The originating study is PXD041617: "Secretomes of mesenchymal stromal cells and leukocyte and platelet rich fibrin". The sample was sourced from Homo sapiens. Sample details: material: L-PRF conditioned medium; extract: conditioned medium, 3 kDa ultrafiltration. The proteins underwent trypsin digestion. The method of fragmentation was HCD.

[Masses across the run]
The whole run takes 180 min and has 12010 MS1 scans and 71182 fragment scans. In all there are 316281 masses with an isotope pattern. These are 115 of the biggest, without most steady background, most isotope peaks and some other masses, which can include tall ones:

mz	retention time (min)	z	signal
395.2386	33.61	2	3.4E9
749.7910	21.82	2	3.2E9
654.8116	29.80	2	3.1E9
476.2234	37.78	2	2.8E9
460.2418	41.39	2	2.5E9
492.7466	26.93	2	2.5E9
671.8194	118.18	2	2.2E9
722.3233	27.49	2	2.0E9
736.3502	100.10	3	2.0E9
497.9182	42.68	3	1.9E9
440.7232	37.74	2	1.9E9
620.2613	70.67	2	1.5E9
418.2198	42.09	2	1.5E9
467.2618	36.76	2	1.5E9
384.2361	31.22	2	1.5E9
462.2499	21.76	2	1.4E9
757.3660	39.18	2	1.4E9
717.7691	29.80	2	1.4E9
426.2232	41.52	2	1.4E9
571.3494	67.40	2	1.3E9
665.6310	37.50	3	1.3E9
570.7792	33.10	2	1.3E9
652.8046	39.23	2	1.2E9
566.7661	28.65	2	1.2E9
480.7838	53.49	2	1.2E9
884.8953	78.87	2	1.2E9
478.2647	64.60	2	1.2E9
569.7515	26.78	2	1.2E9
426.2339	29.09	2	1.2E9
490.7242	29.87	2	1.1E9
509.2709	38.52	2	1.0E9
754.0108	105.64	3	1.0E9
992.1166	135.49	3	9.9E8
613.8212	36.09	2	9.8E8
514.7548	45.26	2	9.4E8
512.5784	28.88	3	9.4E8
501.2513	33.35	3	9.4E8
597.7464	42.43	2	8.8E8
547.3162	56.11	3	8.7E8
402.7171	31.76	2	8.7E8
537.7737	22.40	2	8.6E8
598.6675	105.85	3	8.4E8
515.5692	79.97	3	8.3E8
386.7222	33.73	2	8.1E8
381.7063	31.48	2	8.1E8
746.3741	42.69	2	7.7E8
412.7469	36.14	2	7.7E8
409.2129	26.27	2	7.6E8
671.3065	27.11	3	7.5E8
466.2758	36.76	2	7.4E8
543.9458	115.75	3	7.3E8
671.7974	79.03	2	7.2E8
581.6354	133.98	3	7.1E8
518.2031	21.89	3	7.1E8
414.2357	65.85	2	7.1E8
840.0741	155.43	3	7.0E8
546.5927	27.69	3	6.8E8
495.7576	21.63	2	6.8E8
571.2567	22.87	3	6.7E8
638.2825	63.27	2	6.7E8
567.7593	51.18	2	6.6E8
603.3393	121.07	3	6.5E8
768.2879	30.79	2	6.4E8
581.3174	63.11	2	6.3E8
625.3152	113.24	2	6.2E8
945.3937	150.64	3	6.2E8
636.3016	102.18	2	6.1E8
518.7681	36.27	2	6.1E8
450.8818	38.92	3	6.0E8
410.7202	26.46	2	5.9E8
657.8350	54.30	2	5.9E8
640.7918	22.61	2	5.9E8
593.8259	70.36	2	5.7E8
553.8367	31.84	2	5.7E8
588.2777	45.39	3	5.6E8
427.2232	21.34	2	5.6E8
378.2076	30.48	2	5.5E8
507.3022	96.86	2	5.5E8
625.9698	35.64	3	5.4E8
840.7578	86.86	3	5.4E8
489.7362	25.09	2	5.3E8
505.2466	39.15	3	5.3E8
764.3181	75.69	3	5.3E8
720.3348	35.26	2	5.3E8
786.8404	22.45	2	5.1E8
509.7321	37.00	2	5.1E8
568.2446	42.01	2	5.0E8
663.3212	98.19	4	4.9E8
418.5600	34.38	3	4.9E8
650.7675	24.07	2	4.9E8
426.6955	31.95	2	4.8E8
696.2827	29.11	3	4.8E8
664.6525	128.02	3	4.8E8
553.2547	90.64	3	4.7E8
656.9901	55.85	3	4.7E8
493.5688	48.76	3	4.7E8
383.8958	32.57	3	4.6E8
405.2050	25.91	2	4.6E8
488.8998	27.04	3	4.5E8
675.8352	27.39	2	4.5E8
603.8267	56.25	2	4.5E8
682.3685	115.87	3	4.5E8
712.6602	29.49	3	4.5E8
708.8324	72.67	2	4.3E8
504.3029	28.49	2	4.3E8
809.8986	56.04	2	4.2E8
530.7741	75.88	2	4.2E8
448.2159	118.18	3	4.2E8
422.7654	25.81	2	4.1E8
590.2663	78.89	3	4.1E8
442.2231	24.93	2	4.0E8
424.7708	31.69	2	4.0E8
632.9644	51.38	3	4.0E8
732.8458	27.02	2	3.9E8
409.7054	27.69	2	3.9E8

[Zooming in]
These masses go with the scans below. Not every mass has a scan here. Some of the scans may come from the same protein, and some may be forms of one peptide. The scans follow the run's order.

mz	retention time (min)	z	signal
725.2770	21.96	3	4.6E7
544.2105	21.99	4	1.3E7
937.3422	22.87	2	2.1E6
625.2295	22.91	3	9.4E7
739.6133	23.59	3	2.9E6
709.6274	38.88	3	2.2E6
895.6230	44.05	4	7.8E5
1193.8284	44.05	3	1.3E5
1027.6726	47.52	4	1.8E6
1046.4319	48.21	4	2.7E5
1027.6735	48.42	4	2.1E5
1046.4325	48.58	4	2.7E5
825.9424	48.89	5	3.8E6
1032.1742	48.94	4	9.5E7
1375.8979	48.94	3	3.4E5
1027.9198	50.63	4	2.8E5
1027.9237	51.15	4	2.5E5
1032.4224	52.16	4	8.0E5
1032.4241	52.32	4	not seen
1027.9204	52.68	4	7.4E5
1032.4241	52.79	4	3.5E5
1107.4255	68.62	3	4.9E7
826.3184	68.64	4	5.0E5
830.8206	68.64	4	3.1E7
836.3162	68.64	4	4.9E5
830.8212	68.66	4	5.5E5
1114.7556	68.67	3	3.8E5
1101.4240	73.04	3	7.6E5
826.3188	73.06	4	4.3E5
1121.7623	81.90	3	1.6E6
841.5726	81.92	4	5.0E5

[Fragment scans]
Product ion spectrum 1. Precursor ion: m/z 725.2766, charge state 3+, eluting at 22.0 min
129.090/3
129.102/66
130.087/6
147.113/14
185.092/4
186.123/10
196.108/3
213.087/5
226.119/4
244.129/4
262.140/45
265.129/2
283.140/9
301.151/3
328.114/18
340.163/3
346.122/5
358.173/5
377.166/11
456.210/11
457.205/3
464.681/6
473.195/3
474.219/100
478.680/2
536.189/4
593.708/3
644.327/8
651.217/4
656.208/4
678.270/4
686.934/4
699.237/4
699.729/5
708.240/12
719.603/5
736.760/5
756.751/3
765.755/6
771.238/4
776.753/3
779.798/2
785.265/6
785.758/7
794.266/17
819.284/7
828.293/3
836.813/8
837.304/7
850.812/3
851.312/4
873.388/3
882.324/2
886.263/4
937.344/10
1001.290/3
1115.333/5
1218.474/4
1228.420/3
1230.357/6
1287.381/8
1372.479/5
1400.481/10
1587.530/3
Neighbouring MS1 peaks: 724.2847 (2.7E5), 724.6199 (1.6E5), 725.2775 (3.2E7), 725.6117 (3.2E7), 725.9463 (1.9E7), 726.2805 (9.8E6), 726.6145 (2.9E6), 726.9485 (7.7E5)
Possible identities:
1. DGKGDAC[Carbamidomethyl]DHDDDNDGIPDDK (99%)
Fragment matches:
147.113,y1
262.140,y2
377.166,y3
474.219,y4
644.327,y6
873.388,y8
1218.474,y11
678.270,y12^2+
851.312,y15^2+
937.344,y17^2+
686.934,y19^3+
301.151,b3
358.173,b4
473.195,b5
819.284,b8
478.680,b9^2+
536.189,b10^2+
593.708,b11^2+
651.217,b12^2+
708.240,b13^2+
765.755,b14^2+
1587.530,b15
794.266,b15^2+
850.812,b16^2+
129.102,y1-H2O
130.087,y1-NH3
244.129,y2-H2O
456.210,y4-H2O
283.140,b3-H2O
340.163,b4-H2O
699.237,b13-H2O^2+
699.729,b13-NH3^2+
756.751,b14-H2O^2+
785.265,b15-H2O^2+
785.758,b15-NH3^2+
719.603,p-NH3^3+
185.092,int(PD-CO)
186.123,int(GK)
213.087,int(PD)
328.114,int(PDD)

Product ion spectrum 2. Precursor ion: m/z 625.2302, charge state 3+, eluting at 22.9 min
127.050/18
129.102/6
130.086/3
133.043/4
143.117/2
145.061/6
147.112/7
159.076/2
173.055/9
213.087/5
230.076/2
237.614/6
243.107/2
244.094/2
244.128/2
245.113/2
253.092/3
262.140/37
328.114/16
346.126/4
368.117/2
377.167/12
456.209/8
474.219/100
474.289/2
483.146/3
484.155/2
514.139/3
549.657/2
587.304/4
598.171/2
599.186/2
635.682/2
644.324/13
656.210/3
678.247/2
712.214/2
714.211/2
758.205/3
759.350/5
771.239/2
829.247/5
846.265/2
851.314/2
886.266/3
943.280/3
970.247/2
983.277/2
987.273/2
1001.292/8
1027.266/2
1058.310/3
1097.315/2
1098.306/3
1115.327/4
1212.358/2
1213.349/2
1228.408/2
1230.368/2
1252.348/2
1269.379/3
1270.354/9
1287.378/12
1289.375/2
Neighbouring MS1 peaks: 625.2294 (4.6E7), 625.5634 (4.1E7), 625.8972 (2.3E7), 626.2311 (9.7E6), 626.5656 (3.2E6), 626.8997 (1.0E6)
Against scan 1, the neutral mass is about 300.14 Da lighter. The peaks in common include that scan's y1, y2, y3, y4, y6 and y15^2+. Moved by the same mass: that scan's b5 to 173.055 (b2 here), b15 to 1287.378 (b12 here).
Possible identities:
1. GDAC[Carbamidomethyl]DHDDDNDGIPDDK (99%)
Fragment matches:
147.112,y1
262.140,y2
377.167,y3
474.219,y4
237.614,y4^2+
587.304,y5
644.324,y6
759.350,y7
851.314,y15^2+
173.055,b2
244.094,b3
656.210,b6
771.239,b7
886.266,b8
1001.292,b9
1115.327,b10
1230.368,b11
1287.378,b12
129.102,y1-H2O
130.086,y1-NH3
244.128,y2-H2O
245.113,y2-NH3
456.209,y4-H2O
983.277,b9-H2O
1097.315,b10-H2O
1098.306,b10-NH3
549.657,b10-NH3^2+
1212.358,b11-H2O
1213.349,b11-NH3
1269.379,b12-H2O
1270.354,b12-NH3
635.682,b12-NH3^2+
145.061,a2
213.087,int(PD)
230.076,int(DN)
253.092,int(DH)
328.114,int(PDD)
368.117,int(DHD)
483.146,int(DHDD)
133.043,imm C(cam)

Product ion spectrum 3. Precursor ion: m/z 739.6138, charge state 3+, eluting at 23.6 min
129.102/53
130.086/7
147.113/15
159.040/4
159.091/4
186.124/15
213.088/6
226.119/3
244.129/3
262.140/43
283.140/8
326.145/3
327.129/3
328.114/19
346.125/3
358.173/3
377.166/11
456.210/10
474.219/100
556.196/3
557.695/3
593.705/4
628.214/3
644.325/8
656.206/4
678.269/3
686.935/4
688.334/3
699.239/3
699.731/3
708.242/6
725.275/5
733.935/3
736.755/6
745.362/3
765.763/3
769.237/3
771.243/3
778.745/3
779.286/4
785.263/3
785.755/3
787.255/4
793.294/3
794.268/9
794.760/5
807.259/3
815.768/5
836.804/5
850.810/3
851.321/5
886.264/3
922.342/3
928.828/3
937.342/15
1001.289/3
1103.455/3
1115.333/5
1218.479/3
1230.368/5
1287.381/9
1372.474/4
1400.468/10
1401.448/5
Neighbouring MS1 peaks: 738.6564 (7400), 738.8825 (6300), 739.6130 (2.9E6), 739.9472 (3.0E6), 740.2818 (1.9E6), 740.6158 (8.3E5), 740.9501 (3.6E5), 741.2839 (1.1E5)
Against scan 1, this peptide measures about 43.01 Da heavier. Recurring here: that scan's y3, y4, y6, y11, y12^2+, y15^2+, y17^2+ and y19^3+. Shifted by that mass, divided by the ion's charge: scan 1's b10^2+ to 557.695, b14^2+ to 787.255, b15^2+ to 815.768.
Possible identities:
1. [Carbamyl]-DGKGDAC[Carbamidomethyl]DHDDDNDGIPDDK (85%)
2. anything else (15%)
Fragment matches:
147.113,y1
262.140,y2
377.166,y3
474.219,y4
644.325,y6
1103.455,y10
1218.479,y11
678.269,y12^2+
851.321,y15^2+
937.342,y17^2+
686.935,y19^3+
159.040,b1
557.695,b10^2+
787.255,b14^2+
815.768,b15^2+
129.102,y1-H2O
130.086,y1-NH3
244.129,y2-H2O
456.210,y4-H2O
928.828,y17-NH3^2+
326.145,b3-H2O
327.129,b3-NH3
778.745,b14-NH3^2+
807.259,b15-NH3^2+
733.935,p-NH3^3+
186.124,int(GK)
213.088,int(PD)
328.114,int(PDD)
358.173,int(GKGD)

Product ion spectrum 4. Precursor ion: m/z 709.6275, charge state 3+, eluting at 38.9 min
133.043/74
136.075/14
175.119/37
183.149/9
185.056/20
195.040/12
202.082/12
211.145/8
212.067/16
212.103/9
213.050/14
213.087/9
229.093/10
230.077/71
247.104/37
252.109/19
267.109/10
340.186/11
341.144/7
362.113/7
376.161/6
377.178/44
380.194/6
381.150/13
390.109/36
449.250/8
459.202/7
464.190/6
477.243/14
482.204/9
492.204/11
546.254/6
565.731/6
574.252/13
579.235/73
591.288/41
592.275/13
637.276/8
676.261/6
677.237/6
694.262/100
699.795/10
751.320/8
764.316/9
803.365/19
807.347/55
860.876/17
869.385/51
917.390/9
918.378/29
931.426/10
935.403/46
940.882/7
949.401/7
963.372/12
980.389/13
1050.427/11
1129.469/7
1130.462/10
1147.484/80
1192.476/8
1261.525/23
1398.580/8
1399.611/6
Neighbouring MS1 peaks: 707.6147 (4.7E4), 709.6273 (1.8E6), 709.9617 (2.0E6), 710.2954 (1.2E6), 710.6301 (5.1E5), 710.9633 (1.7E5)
Possible identities:
1. DNC[Carbamidomethyl]PLEHNPDQLDSDSDR (99%)
Fragment matches:
175.119,y1
377.178,y3
492.204,y4
579.235,y5
694.262,y6
807.347,y7
935.403,y8
1050.427,y9
1147.484,y10
574.252,y10^2+
1261.525,y11
1398.580,y12
699.795,y12^2+
764.316,y13^2+
869.385,y15^2+
949.401,y16^2+
230.077,b2
390.109,b3
980.389,b8
1192.476,b10
677.237,y6-NH3
917.390,y8-H2O
918.378,y8-NH3
459.202,y8-H2O^2+
1129.469,y10-H2O
1130.462,y10-NH3
565.731,y10-NH3^2+
860.876,y15-NH3^2+
940.882,y16-NH3^2+
212.067,b2-H2O
213.050,b2-NH3
202.082,a2
362.113,a3
183.149,int(PL-CO)
211.145,int(PL)
212.103,int(NP)
213.087,int(PD)
252.109,int(HN)
267.109,int(EH)
340.186,int(PLE)
341.144,int(PDQ)
380.194,int(LEH)
381.150,int(EHN)
464.190,int(HNPD)
477.243,int(PLEH)
591.288,int(PLEHN)
133.043,imm C(cam)

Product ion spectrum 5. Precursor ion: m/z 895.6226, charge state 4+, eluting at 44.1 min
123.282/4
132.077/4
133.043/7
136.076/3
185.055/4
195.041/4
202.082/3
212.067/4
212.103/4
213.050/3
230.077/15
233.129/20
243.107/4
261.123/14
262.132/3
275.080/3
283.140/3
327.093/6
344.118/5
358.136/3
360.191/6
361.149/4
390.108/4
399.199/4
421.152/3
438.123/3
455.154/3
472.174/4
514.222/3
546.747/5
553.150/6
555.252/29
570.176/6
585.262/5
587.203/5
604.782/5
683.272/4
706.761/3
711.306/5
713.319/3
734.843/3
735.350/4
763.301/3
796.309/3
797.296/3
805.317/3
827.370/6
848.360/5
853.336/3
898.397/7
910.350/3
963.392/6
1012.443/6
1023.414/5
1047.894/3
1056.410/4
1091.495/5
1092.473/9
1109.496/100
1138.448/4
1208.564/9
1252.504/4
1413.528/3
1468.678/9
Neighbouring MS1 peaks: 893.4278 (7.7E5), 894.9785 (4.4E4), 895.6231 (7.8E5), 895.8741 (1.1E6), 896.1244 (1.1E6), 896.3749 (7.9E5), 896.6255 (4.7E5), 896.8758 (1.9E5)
Possible identities:
1. DNNQDIDEDGHQNNLDNC[Carbamidomethyl]PYVPNANQADHDK (99%)
Fragment matches:
399.199,y3
514.222,y4
585.262,y5
713.319,y6
827.370,y7
898.397,y8
1012.443,y9
1109.496,y10
555.252,y10^2+
1208.564,y11
604.782,y11^2+
1468.678,y13
734.843,y13^2+
230.077,b2
344.118,b3
472.174,b4
587.203,b5
805.317,b14^2+
1056.410,b18^2+
1091.495,y10-H2O
1092.473,y10-NH3
546.747,y10-NH3^2+
212.067,b2-H2O
213.050,b2-NH3
327.093,b3-NH3
455.154,b4-NH3
570.176,b5-NH3
683.272,b6-NH3
797.296,b7-H2O
796.309,b14-H2O^2+
853.336,b15-NH3^2+
910.350,b16-H2O^2+
1047.894,b18-NH3^2+
202.082,a2
212.103,int(PN)
233.129,int(PY-CO)
243.107,int(NQ)
261.123,int(PY)
275.080,int(NC[Carbamidomethyl])
283.140,int(PNA)
358.136,int(NQD)
360.191,int(PYV)
390.108,int(DNC[Carbamidomethyl])
421.152,int(C[Carbamidomethyl]PY)
133.043,imm C(cam)
136.076,imm Y
735.350,y13^2+ isotope

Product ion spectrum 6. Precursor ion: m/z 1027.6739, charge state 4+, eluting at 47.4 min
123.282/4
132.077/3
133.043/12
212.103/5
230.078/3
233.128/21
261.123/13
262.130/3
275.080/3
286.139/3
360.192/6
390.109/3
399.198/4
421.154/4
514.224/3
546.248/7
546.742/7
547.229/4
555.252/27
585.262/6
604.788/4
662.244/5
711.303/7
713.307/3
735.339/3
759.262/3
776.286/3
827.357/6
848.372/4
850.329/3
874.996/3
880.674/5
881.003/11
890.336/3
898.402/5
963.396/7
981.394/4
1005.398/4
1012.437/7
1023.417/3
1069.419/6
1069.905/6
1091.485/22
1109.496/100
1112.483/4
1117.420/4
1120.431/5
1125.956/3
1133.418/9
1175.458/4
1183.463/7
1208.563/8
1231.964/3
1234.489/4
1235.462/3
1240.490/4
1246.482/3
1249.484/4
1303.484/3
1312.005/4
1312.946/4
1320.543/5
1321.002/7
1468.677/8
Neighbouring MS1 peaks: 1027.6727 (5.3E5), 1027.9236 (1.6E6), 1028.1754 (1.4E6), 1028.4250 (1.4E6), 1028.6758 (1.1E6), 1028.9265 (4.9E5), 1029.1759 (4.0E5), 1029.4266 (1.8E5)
Possible identities:
1. IGDTC[Carbamidomethyl]DNNQDIDED[Dehydrated]GHQNNLDNC[Carbamidomethyl]PYVPNANQADHDK (30%)
2. IGDTC[Carbamidomethyl]DNNQDID[Dehydrated]EDGHQNNLDNC[Carbamidomethyl]PYVPNANQADHDK (30%)
3. IGDTC[Carbamidomethyl]DNNQDIDE[Dehydrated]DGHQNNLDNC[Carbamidomethyl]PYVPNANQADHDK (15%)
4. IGDTC[Carbamidomethyl]DNNQDIDEDGHQNNLD[Dehydrated]NC[Carbamidomethyl]PYVPNANQADHDK (10%)
5. anything else (15%)
The site of the modification is ambiguous.
Fragment matches for the first candidate:
399.198,y3
514.224,y4
585.262,y5
827.357,y7
898.402,y8
1012.437,y9
1109.496,y10
555.252,y10^2+
1208.563,y11
604.788,y11^2+
1468.677,y13
286.139,b3
662.244,b6
776.286,b7
890.336,b8
1133.418,b10
1246.482,b11
1069.419,b19^2+
1125.956,b20^2+
1183.463,b21^2+
1240.490,b22^2+
1091.485,y10-H2O
546.248,y10-H2O^2+
546.742,y10-NH3^2+
759.262,b7-NH3
1117.420,b20-NH3^2+
1231.964,b22-NH3^2+
1312.005,b23-NH3^2+
1023.417,p-NH3^4+
212.103,int(PN)
230.078,int(DN)
233.128,int(PY-CO)
261.123,int(PY)
275.080,int(NC[Carbamidomethyl])
360.192,int(PYV)
390.109,int(C[Carbamidomethyl]DN)
421.154,int(C[Carbamidomethyl]PY)
133.043,imm C(cam)

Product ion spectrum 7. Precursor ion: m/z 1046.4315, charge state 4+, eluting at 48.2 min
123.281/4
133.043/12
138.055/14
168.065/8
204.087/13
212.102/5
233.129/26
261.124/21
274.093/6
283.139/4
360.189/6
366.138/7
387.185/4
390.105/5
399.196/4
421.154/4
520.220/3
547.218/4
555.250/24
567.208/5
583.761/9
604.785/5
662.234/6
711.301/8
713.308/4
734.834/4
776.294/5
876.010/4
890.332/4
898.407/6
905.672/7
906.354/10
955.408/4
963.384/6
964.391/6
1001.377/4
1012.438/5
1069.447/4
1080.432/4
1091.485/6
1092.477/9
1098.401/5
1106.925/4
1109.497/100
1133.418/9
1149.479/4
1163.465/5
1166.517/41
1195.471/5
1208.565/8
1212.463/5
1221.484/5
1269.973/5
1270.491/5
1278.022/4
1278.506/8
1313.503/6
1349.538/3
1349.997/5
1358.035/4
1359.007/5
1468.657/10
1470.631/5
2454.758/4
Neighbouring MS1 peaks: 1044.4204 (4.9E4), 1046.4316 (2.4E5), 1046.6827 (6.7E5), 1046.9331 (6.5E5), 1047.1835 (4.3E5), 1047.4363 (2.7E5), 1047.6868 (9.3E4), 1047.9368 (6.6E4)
Possible identities:
1. IGDTC[Carbamidomethyl]DNNQDIDEDGH[Carbamidomethyl]QNNLDNC[Carbamidomethyl]PYVPNANQADHDK (30%)
2. IGDTC[Carbamidomethyl]DNNQDIDE[Carbamidomethyl]DGHQNNLDNC[Carbamidomethyl]PYVPNANQADHDK (5%)
3. anything else (65%)
The site of the modification is ambiguous.
Fragment matches for the first candidate:
399.196,y3
713.308,y6
898.407,y8
1012.438,y9
1109.497,y10
555.250,y10^2+
1208.565,y11
604.785,y11^2+
1468.657,y13
734.834,y13^2+
387.185,b4
547.218,b5
662.234,b6
776.294,b7
890.332,b8
1133.418,b10
1106.925,b19^2+
1163.465,b20^2+
1278.022,b22^2+
1358.035,b23^2+
1091.485,y10-H2O
1092.477,y10-NH3
1001.377,b9-NH3
1098.401,b19-NH3^2+
1212.463,b21-NH3^2+
212.102,int(PN)
233.129,int(PY-CO)
261.124,int(PY)
283.139,int(PNA)
360.189,int(PYV)
390.105,int(C[Carbamidomethyl]DN)
421.154,int(C[Carbamidomethyl]PY)
520.220,int(C[Carbamidomethyl]PYV)
133.043,imm C(cam)

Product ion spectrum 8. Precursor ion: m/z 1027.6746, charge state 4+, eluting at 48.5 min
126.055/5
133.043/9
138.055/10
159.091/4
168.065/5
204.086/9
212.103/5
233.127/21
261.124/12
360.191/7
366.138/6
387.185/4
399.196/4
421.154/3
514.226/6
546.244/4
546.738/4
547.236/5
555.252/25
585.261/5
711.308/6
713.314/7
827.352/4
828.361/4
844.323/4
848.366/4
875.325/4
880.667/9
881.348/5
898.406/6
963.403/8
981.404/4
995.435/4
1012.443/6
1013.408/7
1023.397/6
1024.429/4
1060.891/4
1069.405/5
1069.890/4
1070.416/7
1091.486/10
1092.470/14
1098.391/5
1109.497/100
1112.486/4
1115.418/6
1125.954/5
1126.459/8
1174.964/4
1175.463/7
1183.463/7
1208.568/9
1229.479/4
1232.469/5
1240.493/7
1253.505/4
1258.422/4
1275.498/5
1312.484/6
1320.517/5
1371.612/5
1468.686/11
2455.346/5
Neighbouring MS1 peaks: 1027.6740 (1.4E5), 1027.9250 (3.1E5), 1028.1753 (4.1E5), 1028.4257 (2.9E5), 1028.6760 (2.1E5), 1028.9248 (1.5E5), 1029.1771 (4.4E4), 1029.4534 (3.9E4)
Possible identities: no peptide assigned

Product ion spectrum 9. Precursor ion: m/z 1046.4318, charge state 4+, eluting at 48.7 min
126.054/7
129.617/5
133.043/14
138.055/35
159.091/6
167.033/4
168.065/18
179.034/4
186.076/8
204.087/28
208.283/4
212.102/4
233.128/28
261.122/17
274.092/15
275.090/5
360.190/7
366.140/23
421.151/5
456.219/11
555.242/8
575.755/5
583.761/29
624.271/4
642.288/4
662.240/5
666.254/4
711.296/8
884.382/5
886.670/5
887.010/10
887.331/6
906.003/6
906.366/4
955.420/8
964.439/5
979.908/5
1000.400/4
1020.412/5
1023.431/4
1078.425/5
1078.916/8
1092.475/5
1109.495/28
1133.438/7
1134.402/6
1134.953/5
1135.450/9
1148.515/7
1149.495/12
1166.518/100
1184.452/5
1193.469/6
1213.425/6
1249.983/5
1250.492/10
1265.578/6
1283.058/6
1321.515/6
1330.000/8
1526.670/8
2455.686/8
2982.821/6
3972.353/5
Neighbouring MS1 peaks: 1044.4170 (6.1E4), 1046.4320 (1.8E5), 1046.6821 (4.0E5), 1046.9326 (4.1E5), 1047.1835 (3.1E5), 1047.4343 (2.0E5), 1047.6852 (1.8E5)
Possible identities:
1. IGDTC[Carbamidomethyl]DNNQDIDEDGHQNNLDNC[Carbamidomethyl]PYVPNANQADH[Carbamidomethyl]DK (35%)
2. anything else (65%)
Fragment matches:
456.219,y3
642.288,y5
884.382,y7
955.420,y8
1166.518,y10
583.761,y10^2+
1265.578,y11
662.240,b6
1078.425,b19^2+
1134.953,b20^2+
624.271,y5-H2O
1148.515,y10-H2O
1149.495,y10-NH3
360.190,int(PYV)
421.151,int(C[Carbamidomethyl]PY)
133.043,imm C(cam)
1135.450,b20^2+ isotope

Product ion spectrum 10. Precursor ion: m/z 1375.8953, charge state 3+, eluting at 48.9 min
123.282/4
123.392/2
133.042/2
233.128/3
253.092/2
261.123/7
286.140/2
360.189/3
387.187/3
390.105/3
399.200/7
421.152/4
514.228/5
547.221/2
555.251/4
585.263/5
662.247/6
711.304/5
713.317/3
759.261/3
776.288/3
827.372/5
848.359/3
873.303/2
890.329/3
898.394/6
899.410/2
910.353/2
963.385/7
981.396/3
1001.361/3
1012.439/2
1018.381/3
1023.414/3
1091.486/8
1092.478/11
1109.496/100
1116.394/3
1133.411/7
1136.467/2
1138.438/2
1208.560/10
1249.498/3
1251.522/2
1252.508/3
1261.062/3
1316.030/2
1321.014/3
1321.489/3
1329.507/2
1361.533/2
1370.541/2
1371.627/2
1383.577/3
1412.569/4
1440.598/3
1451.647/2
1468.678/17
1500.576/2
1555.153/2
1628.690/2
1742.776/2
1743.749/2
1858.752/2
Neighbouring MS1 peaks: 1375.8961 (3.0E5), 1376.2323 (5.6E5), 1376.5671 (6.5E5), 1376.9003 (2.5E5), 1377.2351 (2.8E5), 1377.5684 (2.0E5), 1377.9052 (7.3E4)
Against scan 5, the neutral mass is about 546.20 Da heavier. Recurring here: scan 5's y6, y7, y8, y9, y10, y10^2+, y11 and y13. Shifted by that mass, divided by the ion's charge: scan 5's b2 to 776.288 (b7 here), b3 to 890.329 (b8 here), b4 to 1018.381 (b9 here), b5 to 1133.411 (b10 here), b18^2+ to 1329.507 (b23^2+ here).
Possible identities:
1. IGDTC[Carbamidomethyl]DNNQDIDEDGHQNNLDNC[Carbamidomethyl]PYVPNANQADHDK (99%)
Fragment matches:
399.200,y3
514.228,y4
585.263,y5
713.317,y6
827.372,y7
898.394,y8
1012.439,y9
1109.496,y10
555.251,y10^2+
1208.560,y11
1371.627,y12
1468.678,y13
1628.690,y14
1742.776,y15
1261.062,y22^2+
1440.598,y25^2+
286.140,b3
387.187,b4
547.221,b5
662.247,b6
776.288,b7
890.329,b8
1018.381,b9
1133.411,b10
1361.533,b12
1249.498,b22^2+
1329.507,b23^2+
1091.486,y10-H2O
1092.478,y10-NH3
1451.647,y13-NH3
759.261,b7-NH3
873.303,b8-NH3
1001.361,b9-NH3
1116.394,b10-NH3
1321.014,b23-NH3^2+
1500.576,b26-NH3^2+
233.128,int(PY-CO)
253.092,int(DH)
261.123,int(PY)
360.189,int(PYV)
390.105,int(C[Carbamidomethyl]DN)
421.152,int(C[Carbamidomethyl]PY)
133.042,imm C(cam)

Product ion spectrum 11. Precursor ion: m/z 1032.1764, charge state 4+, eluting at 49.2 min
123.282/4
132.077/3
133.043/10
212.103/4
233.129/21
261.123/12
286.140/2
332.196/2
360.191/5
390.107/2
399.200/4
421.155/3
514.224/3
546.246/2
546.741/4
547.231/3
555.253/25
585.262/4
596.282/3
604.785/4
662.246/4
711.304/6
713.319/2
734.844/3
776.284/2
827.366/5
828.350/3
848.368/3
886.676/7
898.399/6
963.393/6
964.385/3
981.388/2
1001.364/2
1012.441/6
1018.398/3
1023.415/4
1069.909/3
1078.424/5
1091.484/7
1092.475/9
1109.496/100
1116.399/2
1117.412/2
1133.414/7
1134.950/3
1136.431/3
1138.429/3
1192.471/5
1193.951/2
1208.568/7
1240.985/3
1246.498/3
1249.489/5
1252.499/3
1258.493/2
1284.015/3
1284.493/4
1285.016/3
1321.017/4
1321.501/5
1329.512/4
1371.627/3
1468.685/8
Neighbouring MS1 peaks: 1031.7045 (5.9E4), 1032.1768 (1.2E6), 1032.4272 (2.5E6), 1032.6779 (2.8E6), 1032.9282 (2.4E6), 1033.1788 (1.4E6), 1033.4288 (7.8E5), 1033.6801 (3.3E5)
The same neutral mass as scan 10, in a different charge state and at about the same time. Recurring here: scan 10's y7, y8, y9, y10, y10^2+, y11, y12 and y13.
Possible identities:
1. IGDTC[Carbamidomethyl]DNNQDIDEDGHQNNLDNC[Carbamidomethyl]PYVPNANQADHDK (99%)
Fragment matches:
399.200,y3
514.224,y4
585.262,y5
713.319,y6
827.366,y7
898.399,y8
1012.441,y9
1109.496,y10
555.253,y10^2+
1208.568,y11
604.785,y11^2+
1371.627,y12
1468.685,y13
734.844,y13^2+
286.140,b3
662.246,b6
776.284,b7
1018.398,b9
1133.414,b10
1246.498,b11
1078.424,b19^2+
1134.950,b20^2+
1192.471,b21^2+
1249.489,b22^2+
1329.512,b23^2+
1091.484,y10-H2O
1092.475,y10-NH3
546.246,y10-H2O^2+
546.741,y10-NH3^2+
1001.364,b9-NH3
1116.399,b10-NH3
1069.909,b19-NH3^2+
1240.985,b22-NH3^2+
212.103,int(PN)
233.129,int(PY-CO)
261.123,int(PY)
360.191,int(PYV)
390.107,int(C[Carbamidomethyl]DN)
421.155,int(C[Carbamidomethyl]PY)
596.282,int(PNANQA)
133.043,imm C(cam)
1117.412,b10-NH3 isotope

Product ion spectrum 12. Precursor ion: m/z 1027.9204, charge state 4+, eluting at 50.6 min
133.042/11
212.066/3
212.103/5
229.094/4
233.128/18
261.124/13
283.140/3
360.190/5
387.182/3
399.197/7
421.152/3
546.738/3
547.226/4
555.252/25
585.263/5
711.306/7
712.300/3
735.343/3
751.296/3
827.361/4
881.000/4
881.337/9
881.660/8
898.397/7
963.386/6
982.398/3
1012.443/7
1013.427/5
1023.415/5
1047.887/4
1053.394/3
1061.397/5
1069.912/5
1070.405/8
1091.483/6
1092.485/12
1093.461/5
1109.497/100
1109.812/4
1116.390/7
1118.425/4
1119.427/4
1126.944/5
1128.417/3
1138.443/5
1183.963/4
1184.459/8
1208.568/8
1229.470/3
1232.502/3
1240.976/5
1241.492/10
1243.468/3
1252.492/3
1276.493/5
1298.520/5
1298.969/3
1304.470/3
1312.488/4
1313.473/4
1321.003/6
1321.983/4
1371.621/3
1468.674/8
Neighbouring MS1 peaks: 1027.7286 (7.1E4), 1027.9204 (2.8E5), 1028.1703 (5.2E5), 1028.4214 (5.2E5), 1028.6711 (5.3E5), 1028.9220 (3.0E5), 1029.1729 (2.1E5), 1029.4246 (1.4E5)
Possible identities:
1. IGDTC[Carbamidomethyl]DN[Ammonia-loss]NQDIDEDGHQNNLDNC[Carbamidomethyl]PYVPNANQADHDK (15%)
2. IGDTC[Carbamidomethyl]DNN[Ammonia-loss]QDIDEDGHQNNLDNC[Carbamidomethyl]PYVPNANQADHDK (15%)
3. IGDTC[Carbamidomethyl]DNNQ[Ammonia-loss]DIDEDGHQNNLDNC[Carbamidomethyl]PYVPNANQADHDK (10%)
4. anything else (60%)
The site of the modification is ambiguous.
Fragment matches for the first candidate:
399.197,y3
585.263,y5
827.361,y7
898.397,y8
1012.443,y9
1109.497,y10
555.252,y10^2+
1208.568,y11
1371.621,y12
1468.674,y13
1241.492,y32^3+
387.182,b4
547.226,b5
1116.390,b10
1229.470,b11
1069.912,b19^2+
1183.963,b21^2+
1240.976,b22^2+
1321.003,b23^2+
1091.483,y10-H2O
1092.485,y10-NH3
546.738,y10-NH3^2+
1061.397,b19-NH3^2+
1312.488,b23-NH3^2+
1023.415,p-H2O^4+
212.066,int(N[Ammonia-loss]N)
212.103,int(PN)
229.094,int(NN)
233.128,int(PY-CO)
261.124,int(PY)
283.140,int(PNA)
360.190,int(PYV)
421.152,int(C[Carbamidomethyl]PY)
133.042,imm C(cam)
1070.405,b19^2+ isotope
1184.459,b21^2+ isotope

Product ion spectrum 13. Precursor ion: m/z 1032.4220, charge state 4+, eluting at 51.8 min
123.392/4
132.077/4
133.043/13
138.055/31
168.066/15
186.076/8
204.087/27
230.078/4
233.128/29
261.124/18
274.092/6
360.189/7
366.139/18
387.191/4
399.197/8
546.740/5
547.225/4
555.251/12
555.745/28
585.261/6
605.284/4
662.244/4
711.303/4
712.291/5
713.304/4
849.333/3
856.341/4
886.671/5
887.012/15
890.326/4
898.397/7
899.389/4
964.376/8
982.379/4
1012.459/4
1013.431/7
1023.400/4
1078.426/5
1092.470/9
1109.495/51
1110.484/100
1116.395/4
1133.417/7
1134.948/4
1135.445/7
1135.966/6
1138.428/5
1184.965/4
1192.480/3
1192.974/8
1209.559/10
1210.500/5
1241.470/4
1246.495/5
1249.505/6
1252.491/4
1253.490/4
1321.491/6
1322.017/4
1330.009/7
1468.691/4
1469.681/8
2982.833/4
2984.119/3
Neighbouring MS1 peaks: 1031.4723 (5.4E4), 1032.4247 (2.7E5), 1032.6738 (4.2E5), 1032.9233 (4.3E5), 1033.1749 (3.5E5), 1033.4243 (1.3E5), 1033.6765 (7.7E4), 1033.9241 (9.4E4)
Possible identities:
1. IGDTC[Carbamidomethyl]DNNQDIDEDGHQNNLDNC[Carbamidomethyl]PYVPN[Deamidated]ANQADHDK (50%)
2. IGDTC[Carbamidomethyl]DNNQDIDEDGHQNNLDNC[Carbamidomethyl]PYVPNAN[Deamidated]QADHDK (25%)
3. IGDTC[Carbamidomethyl]DNNQDIDEDGHQNNLDNC[Carbamidomethyl]PYVPNANQ[Deamidated]ADHDK (20%)
The site of the modification is ambiguous.
Fragment matches for the first candidate:
399.197,y3
585.261,y5
898.397,y8
1013.431,y9
1110.484,y10
555.745,y10^2+
1209.559,y11
605.284,y11^2+
1469.681,y13
387.191,b4
547.225,b5
662.244,b6
890.326,b8
1133.417,b10
1246.495,b11
964.376,b17^2+
1078.426,b19^2+
1134.948,b20^2+
1192.480,b21^2+
1249.505,b22^2+
1092.470,y10-H2O
546.740,y10-H2O^2+
1116.395,b10-NH3
133.043,imm C(cam)
1135.445,b20^2+ isotope
1192.974,b21^2+ isotope

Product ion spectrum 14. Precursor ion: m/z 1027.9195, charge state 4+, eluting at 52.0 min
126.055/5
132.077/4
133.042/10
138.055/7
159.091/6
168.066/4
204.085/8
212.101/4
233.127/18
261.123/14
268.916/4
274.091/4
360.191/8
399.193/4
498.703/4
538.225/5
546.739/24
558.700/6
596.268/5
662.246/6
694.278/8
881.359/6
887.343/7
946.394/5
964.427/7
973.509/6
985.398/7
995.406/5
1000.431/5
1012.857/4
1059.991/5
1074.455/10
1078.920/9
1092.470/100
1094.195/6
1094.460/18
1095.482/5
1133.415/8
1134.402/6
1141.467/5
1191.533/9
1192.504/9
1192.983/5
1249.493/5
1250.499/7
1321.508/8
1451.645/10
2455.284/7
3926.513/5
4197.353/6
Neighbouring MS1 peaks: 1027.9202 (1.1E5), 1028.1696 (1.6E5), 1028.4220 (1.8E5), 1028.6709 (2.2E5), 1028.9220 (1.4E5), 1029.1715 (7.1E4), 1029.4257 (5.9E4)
Possible identities:
1. IGDTC[Carbamidomethyl]DNNQDIDEDGHQNNLDNC[Carbamidomethyl]PYVPNAN[Ammonia-loss]QADHDK (20%)
2. IGDTC[Carbamidomethyl]DNNQDIDEDGHQNNLDNC[Carbamidomethyl]PYVPNANQ[Ammonia-loss]ADHDK (10%)
3. IGDTC[Carbamidomethyl]DNNQDIDEDGHQNNLDNC[Carbamidomethyl]PYVPN[Ammonia-loss]ANQADHDK (5%)
4. anything else (65%)
The site of the modification is ambiguous.
Fragment matches for the first candidate:
399.193,y3
881.359,y8
995.406,y9
1092.470,y10
546.739,y10^2+
1191.533,y11
596.268,y11^2+
1451.645,y13
662.246,b6
1133.415,b10
1249.493,b22^2+
1321.508,b35^3+
1074.455,y10-H2O
538.225,y10-NH3^2+
1012.857,b18-NH3^2+
212.101,int(PN)
233.127,int(PY-CO)
261.123,int(PY)
360.191,int(PYV)
133.042,imm C(cam)

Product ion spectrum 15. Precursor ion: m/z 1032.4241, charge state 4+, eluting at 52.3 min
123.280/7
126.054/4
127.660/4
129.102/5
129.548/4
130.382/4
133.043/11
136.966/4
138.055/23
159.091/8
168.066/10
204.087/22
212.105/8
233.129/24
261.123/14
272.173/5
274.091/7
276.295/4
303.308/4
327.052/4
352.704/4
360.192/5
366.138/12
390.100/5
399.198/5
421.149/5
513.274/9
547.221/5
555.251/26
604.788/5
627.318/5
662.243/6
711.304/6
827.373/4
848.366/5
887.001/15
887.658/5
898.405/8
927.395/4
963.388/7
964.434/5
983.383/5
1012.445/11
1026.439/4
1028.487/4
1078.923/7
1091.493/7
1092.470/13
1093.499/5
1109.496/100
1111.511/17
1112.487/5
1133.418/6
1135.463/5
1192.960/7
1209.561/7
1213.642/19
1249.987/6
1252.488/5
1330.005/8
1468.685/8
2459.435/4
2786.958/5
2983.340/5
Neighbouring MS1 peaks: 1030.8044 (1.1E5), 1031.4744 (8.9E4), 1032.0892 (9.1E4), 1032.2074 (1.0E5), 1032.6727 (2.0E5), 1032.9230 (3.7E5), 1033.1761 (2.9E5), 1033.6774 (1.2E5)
Possible identities:
1. IGDTC[Carbamidomethyl]DNNQDIDEDGHQNN[Deamidated]LDNC[Carbamidomethyl]PYVPNANQADHDK (30%)
2. IGDTC[Carbamidomethyl]DNNQDIDEDGHQN[Deamidated]NLDNC[Carbamidomethyl]PYVPNANQADHDK (30%)
3. IGDTC[Carbamidomethyl]DNNQDIDEDGHQ[Deamidated]NNLDNC[Carbamidomethyl]PYVPNANQADHDK (15%)
4. anything else (25%)
The site of the modification is ambiguous.
Fragment matches for the first candidate:
399.198,y3
827.373,y7
898.405,y8
1012.445,y9
1109.496,y10
555.251,y10^2+
604.788,y11^2+
1468.685,y13
547.221,b5
662.243,b6
1133.418,b10
1078.923,b19^2+
1135.463,b20^2+
1192.960,b21^2+
1249.987,b22^2+
1330.005,b23^2+
129.102,y1-H2O
1091.493,y10-H2O
1092.470,y10-NH3
212.105,int(PN)
233.129,int(PY-CO)
261.123,int(PY)
360.192,int(PYV)
133.043,imm C(cam)

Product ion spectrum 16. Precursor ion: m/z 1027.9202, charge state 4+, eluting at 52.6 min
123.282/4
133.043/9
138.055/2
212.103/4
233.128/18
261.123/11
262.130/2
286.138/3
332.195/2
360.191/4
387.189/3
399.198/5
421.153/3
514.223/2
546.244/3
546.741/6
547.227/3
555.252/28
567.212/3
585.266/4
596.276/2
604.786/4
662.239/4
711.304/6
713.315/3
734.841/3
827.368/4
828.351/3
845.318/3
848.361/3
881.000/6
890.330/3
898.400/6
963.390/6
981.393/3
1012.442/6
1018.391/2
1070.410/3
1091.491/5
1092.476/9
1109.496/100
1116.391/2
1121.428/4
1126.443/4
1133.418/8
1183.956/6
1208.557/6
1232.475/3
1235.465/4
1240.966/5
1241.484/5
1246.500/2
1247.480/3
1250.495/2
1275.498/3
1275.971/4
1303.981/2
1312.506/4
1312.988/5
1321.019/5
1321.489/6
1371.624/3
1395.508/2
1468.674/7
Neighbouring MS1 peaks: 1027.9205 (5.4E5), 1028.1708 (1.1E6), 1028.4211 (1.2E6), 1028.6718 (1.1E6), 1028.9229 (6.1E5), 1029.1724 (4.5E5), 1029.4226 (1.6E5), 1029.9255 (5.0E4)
Possible identities:
1. IGDTC[Carbamidomethyl]DNNQDIDEDGHQNN[Ammonia-loss]LDNC[Carbamidomethyl]PYVPNANQADHDK (25%)
2. IGDTC[Carbamidomethyl]DNNQDIDEDGHQN[Ammonia-loss]NLDNC[Carbamidomethyl]PYVPNANQADHDK (25%)
3. IGDTC[Carbamidomethyl]DNNQDIDEDGHQ[Ammonia-loss]NNLDNC[Carbamidomethyl]PYVPNANQADHDK (15%)
4. anything else (35%)
The site of the modification is ambiguous.
Fragment matches for the first candidate:
399.198,y3
514.223,y4
585.266,y5
713.315,y6
827.368,y7
898.400,y8
1012.442,y9
1109.496,y10
555.252,y10^2+
1208.557,y11
604.786,y11^2+
1371.624,y12
1468.674,y13
734.841,y13^2+
1241.484,y32^3+
286.138,b3
387.189,b4
547.227,b5
662.239,b6
890.330,b8
1018.391,b9
1133.418,b10
1246.500,b11
1126.443,b20^2+
1183.956,b21^2+
1240.966,b22^2+
1091.491,y10-H2O
1092.476,y10-NH3
546.244,y10-H2O^2+
546.741,y10-NH3^2+
596.276,y11-NH3^2+
1116.391,b10-NH3
1232.475,b22-NH3^2+
212.103,int(PN)
233.128,int(PY-CO)
261.123,int(PY)
360.191,int(PYV)
421.153,int(C[Carbamidomethyl]PY)
133.043,imm C(cam)

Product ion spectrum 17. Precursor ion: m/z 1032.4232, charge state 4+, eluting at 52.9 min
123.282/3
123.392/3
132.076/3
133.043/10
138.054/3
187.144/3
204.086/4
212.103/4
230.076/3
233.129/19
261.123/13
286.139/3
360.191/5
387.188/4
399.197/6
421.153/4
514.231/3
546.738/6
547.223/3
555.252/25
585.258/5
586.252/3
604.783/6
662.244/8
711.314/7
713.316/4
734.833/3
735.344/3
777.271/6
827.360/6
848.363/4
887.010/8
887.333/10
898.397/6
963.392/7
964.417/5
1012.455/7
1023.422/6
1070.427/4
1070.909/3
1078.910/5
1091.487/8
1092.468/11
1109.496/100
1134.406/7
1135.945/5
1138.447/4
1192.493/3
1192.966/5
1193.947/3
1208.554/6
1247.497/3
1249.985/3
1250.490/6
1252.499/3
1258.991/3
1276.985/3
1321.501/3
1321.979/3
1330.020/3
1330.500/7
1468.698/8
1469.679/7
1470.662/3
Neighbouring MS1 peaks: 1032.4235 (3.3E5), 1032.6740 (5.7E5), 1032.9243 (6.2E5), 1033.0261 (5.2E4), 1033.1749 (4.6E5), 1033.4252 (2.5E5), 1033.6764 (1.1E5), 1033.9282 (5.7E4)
Relative to scan 11, this peptide measures about 0.99 Da heavier. Shared peaks include scan 11's y8, y9, y10, y10^2+, y11, y11^2+, y13 and y13^2+. Shifted by that mass, divided by the ion's charge: that scan's b7 to 777.271, b10 to 1134.406, b11 to 1247.497, b19^2+ to 1078.910, b21^2+ to 1192.966.
Possible identities:
1. IGDTC[Carbamidomethyl]DN[Deamidated]NQDIDEDGHQNNLDNC[Carbamidomethyl]PYVPNANQADHDK (80%)
2. IGDTC[Carbamidomethyl]DNN[Deamidated]QDIDEDGHQNNLDNC[Carbamidomethyl]PYVPNANQADHDK (10%)
3. IGDTC[Carbamidomethyl]DNNQ[Deamidated]DIDEDGHQNNLDNC[Carbamidomethyl]PYVPNANQADHDK (5%)
The site of the modification is ambiguous.
Fragment matches for the first candidate:
399.197,y3
514.231,y4
585.258,y5
713.316,y6
827.360,y7
898.397,y8
1012.455,y9
1109.496,y10
555.252,y10^2+
1208.554,y11
604.783,y11^2+
1468.698,y13
734.833,y13^2+
286.139,b3
387.188,b4
547.223,b5
662.244,b6
777.271,b7
1134.406,b10
1247.497,b11
1078.910,b19^2+
1192.966,b21^2+
1249.985,b22^2+
1330.020,b23^2+
1091.487,y10-H2O
1092.468,y10-NH3
546.738,y10-NH3^2+
1321.501,b23-NH3^2+
212.103,int(PN)
230.076,int(N[Deamidated]N)
233.129,int(PY-CO)
261.123,int(PY)
360.191,int(PYV)
421.153,int(C[Carbamidomethyl]PY)
133.043,imm C(cam)
1250.490,b22^2+ isotope

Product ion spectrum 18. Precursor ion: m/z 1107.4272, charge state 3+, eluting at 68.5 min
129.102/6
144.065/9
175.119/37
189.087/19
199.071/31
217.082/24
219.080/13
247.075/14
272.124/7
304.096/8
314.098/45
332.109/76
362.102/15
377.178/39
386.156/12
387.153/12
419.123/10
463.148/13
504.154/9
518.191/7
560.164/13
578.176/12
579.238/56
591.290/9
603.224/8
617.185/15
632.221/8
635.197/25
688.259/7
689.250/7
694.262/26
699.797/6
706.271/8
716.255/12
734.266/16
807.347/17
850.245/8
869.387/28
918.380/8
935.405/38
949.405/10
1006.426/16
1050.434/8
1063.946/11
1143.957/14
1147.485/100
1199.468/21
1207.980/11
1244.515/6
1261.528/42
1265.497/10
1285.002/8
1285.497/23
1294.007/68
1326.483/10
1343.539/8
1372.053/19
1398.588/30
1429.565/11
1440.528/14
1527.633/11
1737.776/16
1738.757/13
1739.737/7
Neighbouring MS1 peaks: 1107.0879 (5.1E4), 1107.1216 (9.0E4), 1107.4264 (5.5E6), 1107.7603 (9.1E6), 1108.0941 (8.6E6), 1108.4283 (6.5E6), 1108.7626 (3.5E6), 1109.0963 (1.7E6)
Relative to scan 4, the neutral mass is about 1193.40 Da heavier. Shared peaks include scan 4's y8, y9, y10, y11, y12, y12^2+, y15^2+ and y16^2+.
Possible identities:
1. DTDMDGVGDQC[Carbamidomethyl]DNC[Carbamidomethyl]PLEHNPDQLDSDSDR (99%)
Fragment matches:
175.119,y1
377.178,y3
579.238,y5
694.262,y6
807.347,y7
935.405,y8
1050.434,y9
1147.485,y10
1261.528,y11
1398.588,y12
699.797,y12^2+
1527.633,y13
1737.776,y15
869.387,y15^2+
949.405,y16^2+
1006.426,y17^2+
1063.946,y18^2+
1143.957,y19^2+
1207.980,y20^2+
1265.497,y21^2+
1294.007,y22^2+
1343.539,y23^2+
1372.053,y24^2+
1429.565,y25^2+
217.082,b2
332.109,b3
463.148,b4
578.176,b5
635.197,b6
734.266,b7
918.380,y8-NH3
1199.468,y20-NH3^2+
1285.002,y22-H2O^2+
1285.497,y22-NH3^2+
199.071,b2-H2O
314.098,b3-H2O
560.164,b5-H2O
617.185,b6-H2O
716.255,b7-H2O
189.087,a2
706.271,a7
219.080,int(DM-CO)
247.075,int(DM)
272.124,int(DGV)
304.096,int(MDG)
362.102,int(DMD)
419.123,int(DMDG)
591.290,int(PLEHN)

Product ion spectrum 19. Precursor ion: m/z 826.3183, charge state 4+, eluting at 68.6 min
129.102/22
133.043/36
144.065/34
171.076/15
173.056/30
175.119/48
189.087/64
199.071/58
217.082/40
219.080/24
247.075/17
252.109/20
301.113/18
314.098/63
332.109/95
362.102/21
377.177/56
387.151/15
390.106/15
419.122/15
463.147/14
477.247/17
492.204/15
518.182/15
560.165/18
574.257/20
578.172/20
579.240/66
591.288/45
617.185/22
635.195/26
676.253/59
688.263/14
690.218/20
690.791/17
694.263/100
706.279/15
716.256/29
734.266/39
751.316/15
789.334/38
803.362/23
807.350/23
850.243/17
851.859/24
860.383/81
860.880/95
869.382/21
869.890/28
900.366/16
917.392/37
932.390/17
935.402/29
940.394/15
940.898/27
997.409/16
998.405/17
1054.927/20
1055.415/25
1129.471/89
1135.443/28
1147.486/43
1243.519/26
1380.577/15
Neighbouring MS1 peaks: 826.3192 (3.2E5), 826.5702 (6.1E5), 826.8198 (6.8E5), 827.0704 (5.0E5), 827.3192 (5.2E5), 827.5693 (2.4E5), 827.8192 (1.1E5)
Possible identities: no confident match

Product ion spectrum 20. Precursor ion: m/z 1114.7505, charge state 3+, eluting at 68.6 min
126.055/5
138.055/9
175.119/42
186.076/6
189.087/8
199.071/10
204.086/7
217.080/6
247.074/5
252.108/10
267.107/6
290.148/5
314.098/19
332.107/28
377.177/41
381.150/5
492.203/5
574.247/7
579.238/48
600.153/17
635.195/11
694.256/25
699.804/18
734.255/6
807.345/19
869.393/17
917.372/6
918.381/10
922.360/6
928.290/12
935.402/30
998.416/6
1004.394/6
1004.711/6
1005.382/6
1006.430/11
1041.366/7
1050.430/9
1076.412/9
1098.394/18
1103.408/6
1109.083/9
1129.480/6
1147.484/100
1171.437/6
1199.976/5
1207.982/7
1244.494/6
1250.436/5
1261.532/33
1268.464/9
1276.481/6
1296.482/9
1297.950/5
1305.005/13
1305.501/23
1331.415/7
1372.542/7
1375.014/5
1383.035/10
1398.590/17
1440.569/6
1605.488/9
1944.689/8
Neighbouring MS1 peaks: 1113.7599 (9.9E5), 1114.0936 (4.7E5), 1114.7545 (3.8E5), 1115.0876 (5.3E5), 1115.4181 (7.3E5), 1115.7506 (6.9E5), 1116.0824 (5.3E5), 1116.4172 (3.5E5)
Compared with scan 18, this peptide measures about 21.97 Da heavier. The peaks in common include scan 18's y9, y10, y11, y12, y12^2+, y15^2+, y17^2+ and y20^2+. Moved by the same mass, divided by the ion's charge: scan 18's y21^2+ to 1276.481, y22^2+ to 1305.005, y24^2+ to 1383.035, y25^2+ to 1440.569.
Possible identities:
1. DTDMDGVGDQC[Carbamidomethyl]DNC[Carbamidomethyl]PLEHNPDQLDSDSDR and a sodium ion in place of a proton (+21.982 Da), position not fixed by the fragments (90%)
Fragment matches:
175.119,y1
290.148,y2
377.177,y3
492.203,y4
579.238,y5
694.256,y6
807.345,y7
935.402,y8
1050.430,y9
1147.484,y10
574.247,y10^2+
1261.532,y11
1398.590,y12
699.804,y12^2+
869.393,y15^2+
1006.430,y17^2+
1207.982,y20^2+
1276.481,y21^2+
1305.005,y22^2+
1383.035,y24^2+
1440.569,y25^2+
1076.412,y28^3+
217.080,b2
332.107,b3
635.195,b6
734.255,b7
928.290,b9
1331.415,b12
1605.488,b14
1944.689,b17
1041.366,b18^2+
1098.394,b19^2+
1268.464,b22^2+
918.381,y8-NH3
1129.480,y10-H2O
1244.494,y11-NH3
1296.482,y22-NH3^2+
199.071,b2-H2O
314.098,b3-H2O
189.087,a2
1109.083,p-NH3^3+
247.074,int(DM)
252.108,int(HN)
267.107,int(EH)
381.150,int(EHN)
1305.501,y22^2+ isotope

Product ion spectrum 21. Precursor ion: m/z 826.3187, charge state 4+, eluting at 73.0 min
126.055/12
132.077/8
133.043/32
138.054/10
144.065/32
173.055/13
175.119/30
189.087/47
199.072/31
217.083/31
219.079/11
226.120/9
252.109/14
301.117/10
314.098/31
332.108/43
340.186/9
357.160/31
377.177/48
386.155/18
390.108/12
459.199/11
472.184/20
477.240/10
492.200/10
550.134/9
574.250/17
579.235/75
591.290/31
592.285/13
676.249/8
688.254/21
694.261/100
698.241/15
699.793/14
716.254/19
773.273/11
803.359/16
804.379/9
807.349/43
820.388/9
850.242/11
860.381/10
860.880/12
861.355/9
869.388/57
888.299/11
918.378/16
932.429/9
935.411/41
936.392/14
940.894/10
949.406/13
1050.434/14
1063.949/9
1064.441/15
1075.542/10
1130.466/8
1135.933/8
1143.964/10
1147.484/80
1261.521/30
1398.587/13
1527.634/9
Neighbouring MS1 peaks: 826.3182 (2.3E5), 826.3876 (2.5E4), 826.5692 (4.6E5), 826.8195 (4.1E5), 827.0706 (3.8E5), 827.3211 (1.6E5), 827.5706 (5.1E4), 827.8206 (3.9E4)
Relative to scan 18, this peptide measures about 18.01 Da lighter. The peaks in common include that scan's y11, y12, y12^2+, y13, y15^2+, y16^2+, y18^2+ and y19^2+. Shifted by that mass: scan 18's b7 to 716.254.
Possible identities:
1. DTDMD[Dehydrated]GVGDQC[Carbamidomethyl]DNC[Carbamidomethyl]PLEHNPDQLDSDSDR (75%)
2. DTDMDGVGD[Dehydrated]QC[Carbamidomethyl]DNC[Carbamidomethyl]PLEHNPDQLDSDSDR (10%)
3. anything else (15%)
The site of the modification is ambiguous.
Fragment matches for the first candidate:
175.119,y1
377.177,y3
492.200,y4
579.235,y5
694.261,y6
807.349,y7
935.411,y8
1050.434,y9
1147.484,y10
574.250,y10^2+
1261.521,y11
1398.587,y12
699.793,y12^2+
1527.634,y13
869.388,y15^2+
949.406,y16^2+
1063.949,y18^2+
1143.964,y19^2+
217.083,b2
332.108,b3
716.254,b7
773.273,b8
888.299,b9
676.249,y6-H2O
918.378,y8-NH3
459.199,y8-H2O^2+
1130.466,y10-NH3
860.381,y15-H2O^2+
860.880,y15-NH3^2+
940.894,y16-NH3^2+
199.072,b2-H2O
314.098,b3-H2O
698.241,b7-H2O
189.087,a2
173.055,int(GD)
252.109,int(HN)
340.186,int(PLE)
390.108,int(C[Carbamidomethyl]DN)
550.134,int(C[Carbamidomethyl]DNC[Carbamidomethyl])
591.290,int(PLEHN)
133.043,imm C(cam)
1064.441,y18^2+ isotope

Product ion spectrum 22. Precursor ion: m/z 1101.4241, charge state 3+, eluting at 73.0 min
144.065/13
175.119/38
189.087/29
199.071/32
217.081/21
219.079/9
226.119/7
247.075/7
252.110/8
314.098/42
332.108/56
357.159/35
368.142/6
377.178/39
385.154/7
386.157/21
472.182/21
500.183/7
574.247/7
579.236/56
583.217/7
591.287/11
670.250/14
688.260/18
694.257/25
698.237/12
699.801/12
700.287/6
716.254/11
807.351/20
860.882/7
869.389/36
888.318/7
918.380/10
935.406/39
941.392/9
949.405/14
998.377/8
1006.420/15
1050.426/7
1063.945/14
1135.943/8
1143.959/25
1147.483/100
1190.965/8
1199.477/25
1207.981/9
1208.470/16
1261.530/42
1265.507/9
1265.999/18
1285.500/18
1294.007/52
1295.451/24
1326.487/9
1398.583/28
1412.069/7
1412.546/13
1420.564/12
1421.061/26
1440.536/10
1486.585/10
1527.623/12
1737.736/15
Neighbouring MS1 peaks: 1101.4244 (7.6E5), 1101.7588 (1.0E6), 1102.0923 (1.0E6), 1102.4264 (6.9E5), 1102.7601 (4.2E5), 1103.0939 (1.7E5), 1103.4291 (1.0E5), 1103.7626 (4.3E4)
Against scan 18, this peptide measures about 18.01 Da lighter. Recurring here: scan 18's y15^2+, y16^2+, y17^2+, y18^2+, y19^2+, y20^2+, y21^2+ and y22^2+. Moved by the same mass, divided by the ion's charge: that scan's b7 to 716.254, y25^2+ to 1420.564.
Possible identities:
1. DTDMD[Dehydrated]GVGDQC[Carbamidomethyl]DNC[Carbamidomethyl]PLEHNPDQLDSDSDR (85%)
2. anything else (15%)
Fragment matches:
175.119,y1
377.178,y3
579.236,y5
694.257,y6
807.351,y7
935.406,y8
1050.426,y9
1147.483,y10
574.247,y10^2+
1261.530,y11
1398.583,y12
699.801,y12^2+
1527.623,y13
869.389,y15^2+
949.405,y16^2+
1006.420,y17^2+
1063.945,y18^2+
1143.959,y19^2+
1207.981,y20^2+
1265.507,y21^2+
1294.007,y22^2+
1420.564,y25^2+
217.081,b2
332.108,b3
716.254,b7
888.318,b9
918.380,y8-NH3
860.882,y15-NH3^2+
1199.477,y20-NH3^2+
1285.500,y22-NH3^2+
1412.069,y25-NH3^2+
199.071,b2-H2O
314.098,b3-H2O
698.237,b7-H2O
189.087,a2
688.260,a7
219.079,int(DM-CO)
247.075,int(DM)
252.110,int(HN)
385.154,int(MD[Dehydrated]GV)
591.287,int(PLEHN)
1265.999,y21^2+ isotope
1421.061,y25^2+ isotope

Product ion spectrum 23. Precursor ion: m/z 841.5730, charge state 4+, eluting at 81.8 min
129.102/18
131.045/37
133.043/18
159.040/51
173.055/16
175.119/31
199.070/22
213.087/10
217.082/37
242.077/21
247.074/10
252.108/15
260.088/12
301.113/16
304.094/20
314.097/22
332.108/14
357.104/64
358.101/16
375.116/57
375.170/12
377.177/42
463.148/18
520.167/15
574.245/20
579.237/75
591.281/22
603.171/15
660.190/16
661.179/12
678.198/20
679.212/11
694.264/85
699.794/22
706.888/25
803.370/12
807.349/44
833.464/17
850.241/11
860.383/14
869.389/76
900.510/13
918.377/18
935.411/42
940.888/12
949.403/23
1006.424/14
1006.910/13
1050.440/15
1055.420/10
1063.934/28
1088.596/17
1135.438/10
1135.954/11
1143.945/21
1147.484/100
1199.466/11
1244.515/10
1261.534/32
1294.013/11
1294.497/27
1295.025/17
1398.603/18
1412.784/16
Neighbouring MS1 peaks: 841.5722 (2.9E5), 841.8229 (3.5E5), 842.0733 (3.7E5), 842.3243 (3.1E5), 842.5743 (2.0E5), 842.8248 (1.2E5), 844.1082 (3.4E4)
Relative to scan 18, this peptide measures about 43.00 Da heavier. Recurring here: scan 18's y12, y12^2+, y15^2+, y16^2+, y17^2+, y18^2+, y19^2+ and y22^2+. Moved by the same mass: that scan's b2 to 260.088, b3 to 375.116, b6 to 678.198.
Possible identities:
1. [Carbamyl]-DTDMDGVGDQC[Carbamidomethyl]DNC[Carbamidomethyl]PLEHNPDQLDSDSDR (90%)
Fragment matches:
175.119,y1
377.177,y3
579.237,y5
694.264,y6
807.349,y7
935.411,y8
1050.440,y9
1147.484,y10
574.245,y10^2+
1261.534,y11
1398.603,y12
699.794,y12^2+
869.389,y15^2+
949.403,y16^2+
1006.424,y17^2+
1063.934,y18^2+
1143.945,y19^2+
1294.013,y22^2+
159.040,b1
260.088,b2
375.116,b3
678.198,b6
918.377,y8-NH3
1244.515,y11-NH3
860.383,y15-H2O^2+
940.888,y16-NH3^2+
1055.420,y18-NH3^2+
1135.438,y19-NH3^2+
1199.466,y20-NH3^2+
242.077,b2-H2O
357.104,b3-H2O
603.171,b5-H2O
660.190,b6-H2O
131.045,a1
173.055,int(DG)
199.070,int(TD-H2O)
213.087,int(PD)
217.082,int(TD)
247.074,int(DM)
252.108,int(HN)
301.113,int(GDQ)
304.094,int(MDG)
463.148,int(TDMD)
133.043,imm C(cam)

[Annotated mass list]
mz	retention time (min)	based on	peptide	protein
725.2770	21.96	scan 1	DGKGDAC[Carbamidomethyl]DHDDDNDGIPDDK	THBS1
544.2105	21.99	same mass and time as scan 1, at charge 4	DGKGDAC[Carbamidomethyl]DHDDDNDGIPDDK	THBS1
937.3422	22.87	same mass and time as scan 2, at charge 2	GDAC[Carbamidomethyl]DHDDDNDGIPDDK	THBS1
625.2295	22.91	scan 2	GDAC[Carbamidomethyl]DHDDDNDGIPDDK	THBS1
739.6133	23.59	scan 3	[Carbamyl]-DGKGDAC[Carbamidomethyl]DHDDDNDGIPDDK	THBS1
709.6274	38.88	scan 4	DNC[Carbamidomethyl]PLEHNPDQLDSDSDR	THBS1
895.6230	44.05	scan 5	DNNQDIDEDGHQNNLDNC[Carbamidomethyl]PYVPNANQADHDK	THBS1
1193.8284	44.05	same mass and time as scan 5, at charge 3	DNNQDIDEDGHQNNLDNC[Carbamidomethyl]PYVPNANQADHDK	THBS1
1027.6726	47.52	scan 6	IGDTC[Carbamidomethyl]DNNQDIDED[Dehydrated]GHQNNLDNC[Carbamidomethyl]PYVPNANQADHDK (site uncertain)	THBS1
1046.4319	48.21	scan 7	IGDTC[Carbamidomethyl]DNNQDIDEDGH[Carbamidomethyl]QNNLDNC[Carbamidomethyl]PYVPNANQADHDK (only a guess)	THBS1, if the peptide is right
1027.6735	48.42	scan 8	unknown	-
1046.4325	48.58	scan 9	IGDTC[Carbamidomethyl]DNNQDIDEDGHQNNLDNC[Carbamidomethyl]PYVPNANQADH[Carbamidomethyl]DK (only a guess)	THBS1, if the peptide is right
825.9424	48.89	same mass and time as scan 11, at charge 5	IGDTC[Carbamidomethyl]DNNQDIDEDGHQNNLDNC[Carbamidomethyl]PYVPNANQADHDK	THBS1
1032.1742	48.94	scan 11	IGDTC[Carbamidomethyl]DNNQDIDEDGHQNNLDNC[Carbamidomethyl]PYVPNANQADHDK	THBS1
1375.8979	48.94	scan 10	IGDTC[Carbamidomethyl]DNNQDIDEDGHQNNLDNC[Carbamidomethyl]PYVPNANQADHDK	THBS1
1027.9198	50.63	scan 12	IGDTC[Carbamidomethyl]DN[Ammonia-loss]NQDIDEDGHQNNLDNC[Carbamidomethyl]PYVPNANQADHDK (only a guess)	THBS1, if the peptide is right
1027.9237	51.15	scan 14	IGDTC[Carbamidomethyl]DNNQDIDEDGHQNNLDNC[Carbamidomethyl]PYVPNAN[Ammonia-loss]QADHDK (only a guess)	THBS1, if the peptide is right
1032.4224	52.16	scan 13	IGDTC[Carbamidomethyl]DNNQDIDEDGHQNNLDNC[Carbamidomethyl]PYVPN[Deamidated]ANQADHDK (site uncertain)	THBS1
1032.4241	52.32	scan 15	IGDTC[Carbamidomethyl]DNNQDIDEDGHQNN[Deamidated]LDNC[Carbamidomethyl]PYVPNANQADHDK (only a guess)	THBS1, if the peptide is right
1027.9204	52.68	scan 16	IGDTC[Carbamidomethyl]DNNQDIDEDGHQNN[Ammonia-loss]LDNC[Carbamidomethyl]PYVPNANQADHDK (only a guess)	THBS1, if the peptide is right
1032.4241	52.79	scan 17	IGDTC[Carbamidomethyl]DN[Deamidated]NQDIDEDGHQNNLDNC[Carbamidomethyl]PYVPNANQADHDK (site uncertain)	THBS1
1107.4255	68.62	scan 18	DTDMDGVGDQC[Carbamidomethyl]DNC[Carbamidomethyl]PLEHNPDQLDSDSDR	THBS1
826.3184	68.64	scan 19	unknown	-
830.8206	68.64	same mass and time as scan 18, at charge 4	DTDMDGVGDQC[Carbamidomethyl]DNC[Carbamidomethyl]PLEHNPDQLDSDSDR	THBS1
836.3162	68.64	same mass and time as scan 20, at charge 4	DTDMDGVGDQC[Carbamidomethyl]DNC[Carbamidomethyl]PLEHNPDQLDSDSDR with a sodium ion in place of a proton (+21.982 Da) (unlocalised)	THBS1
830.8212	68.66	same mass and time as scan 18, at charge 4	DTDMDGVGDQC[Carbamidomethyl]DNC[Carbamidomethyl]PLEHNPDQLDSDSDR	THBS1
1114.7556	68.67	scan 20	DTDMDGVGDQC[Carbamidomethyl]DNC[Carbamidomethyl]PLEHNPDQLDSDSDR and a sodium ion in place of a proton (+21.982 Da), position not fixed by the fragments	THBS1
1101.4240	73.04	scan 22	DTDMD[Dehydrated]GVGDQC[Carbamidomethyl]DNC[Carbamidomethyl]PLEHNPDQLDSDSDR	THBS1
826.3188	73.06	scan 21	DTDMD[Dehydrated]GVGDQC[Carbamidomethyl]DNC[Carbamidomethyl]PLEHNPDQLDSDSDR (site uncertain)	THBS1
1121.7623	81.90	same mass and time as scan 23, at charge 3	[Carbamyl]-DTDMDGVGDQC[Carbamidomethyl]DNC[Carbamidomethyl]PLEHNPDQLDSDSDR	THBS1
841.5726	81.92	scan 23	[Carbamyl]-DTDMDGVGDQC[Carbamidomethyl]DNC[Carbamidomethyl]PLEHNPDQLDSDSDR	THBS1

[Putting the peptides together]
- Scans 1, 2, 3, 4, 5, 6, 10, 11, 13, 17, 18, 20, 21, 22 and 23: 6 peptides of Thrombospondin-1 (THBS1, P07996). These scans cover residues 823-907 of its 1170 residues. Scans 7, 9, 12, 14, 15 and 16 may belong here too.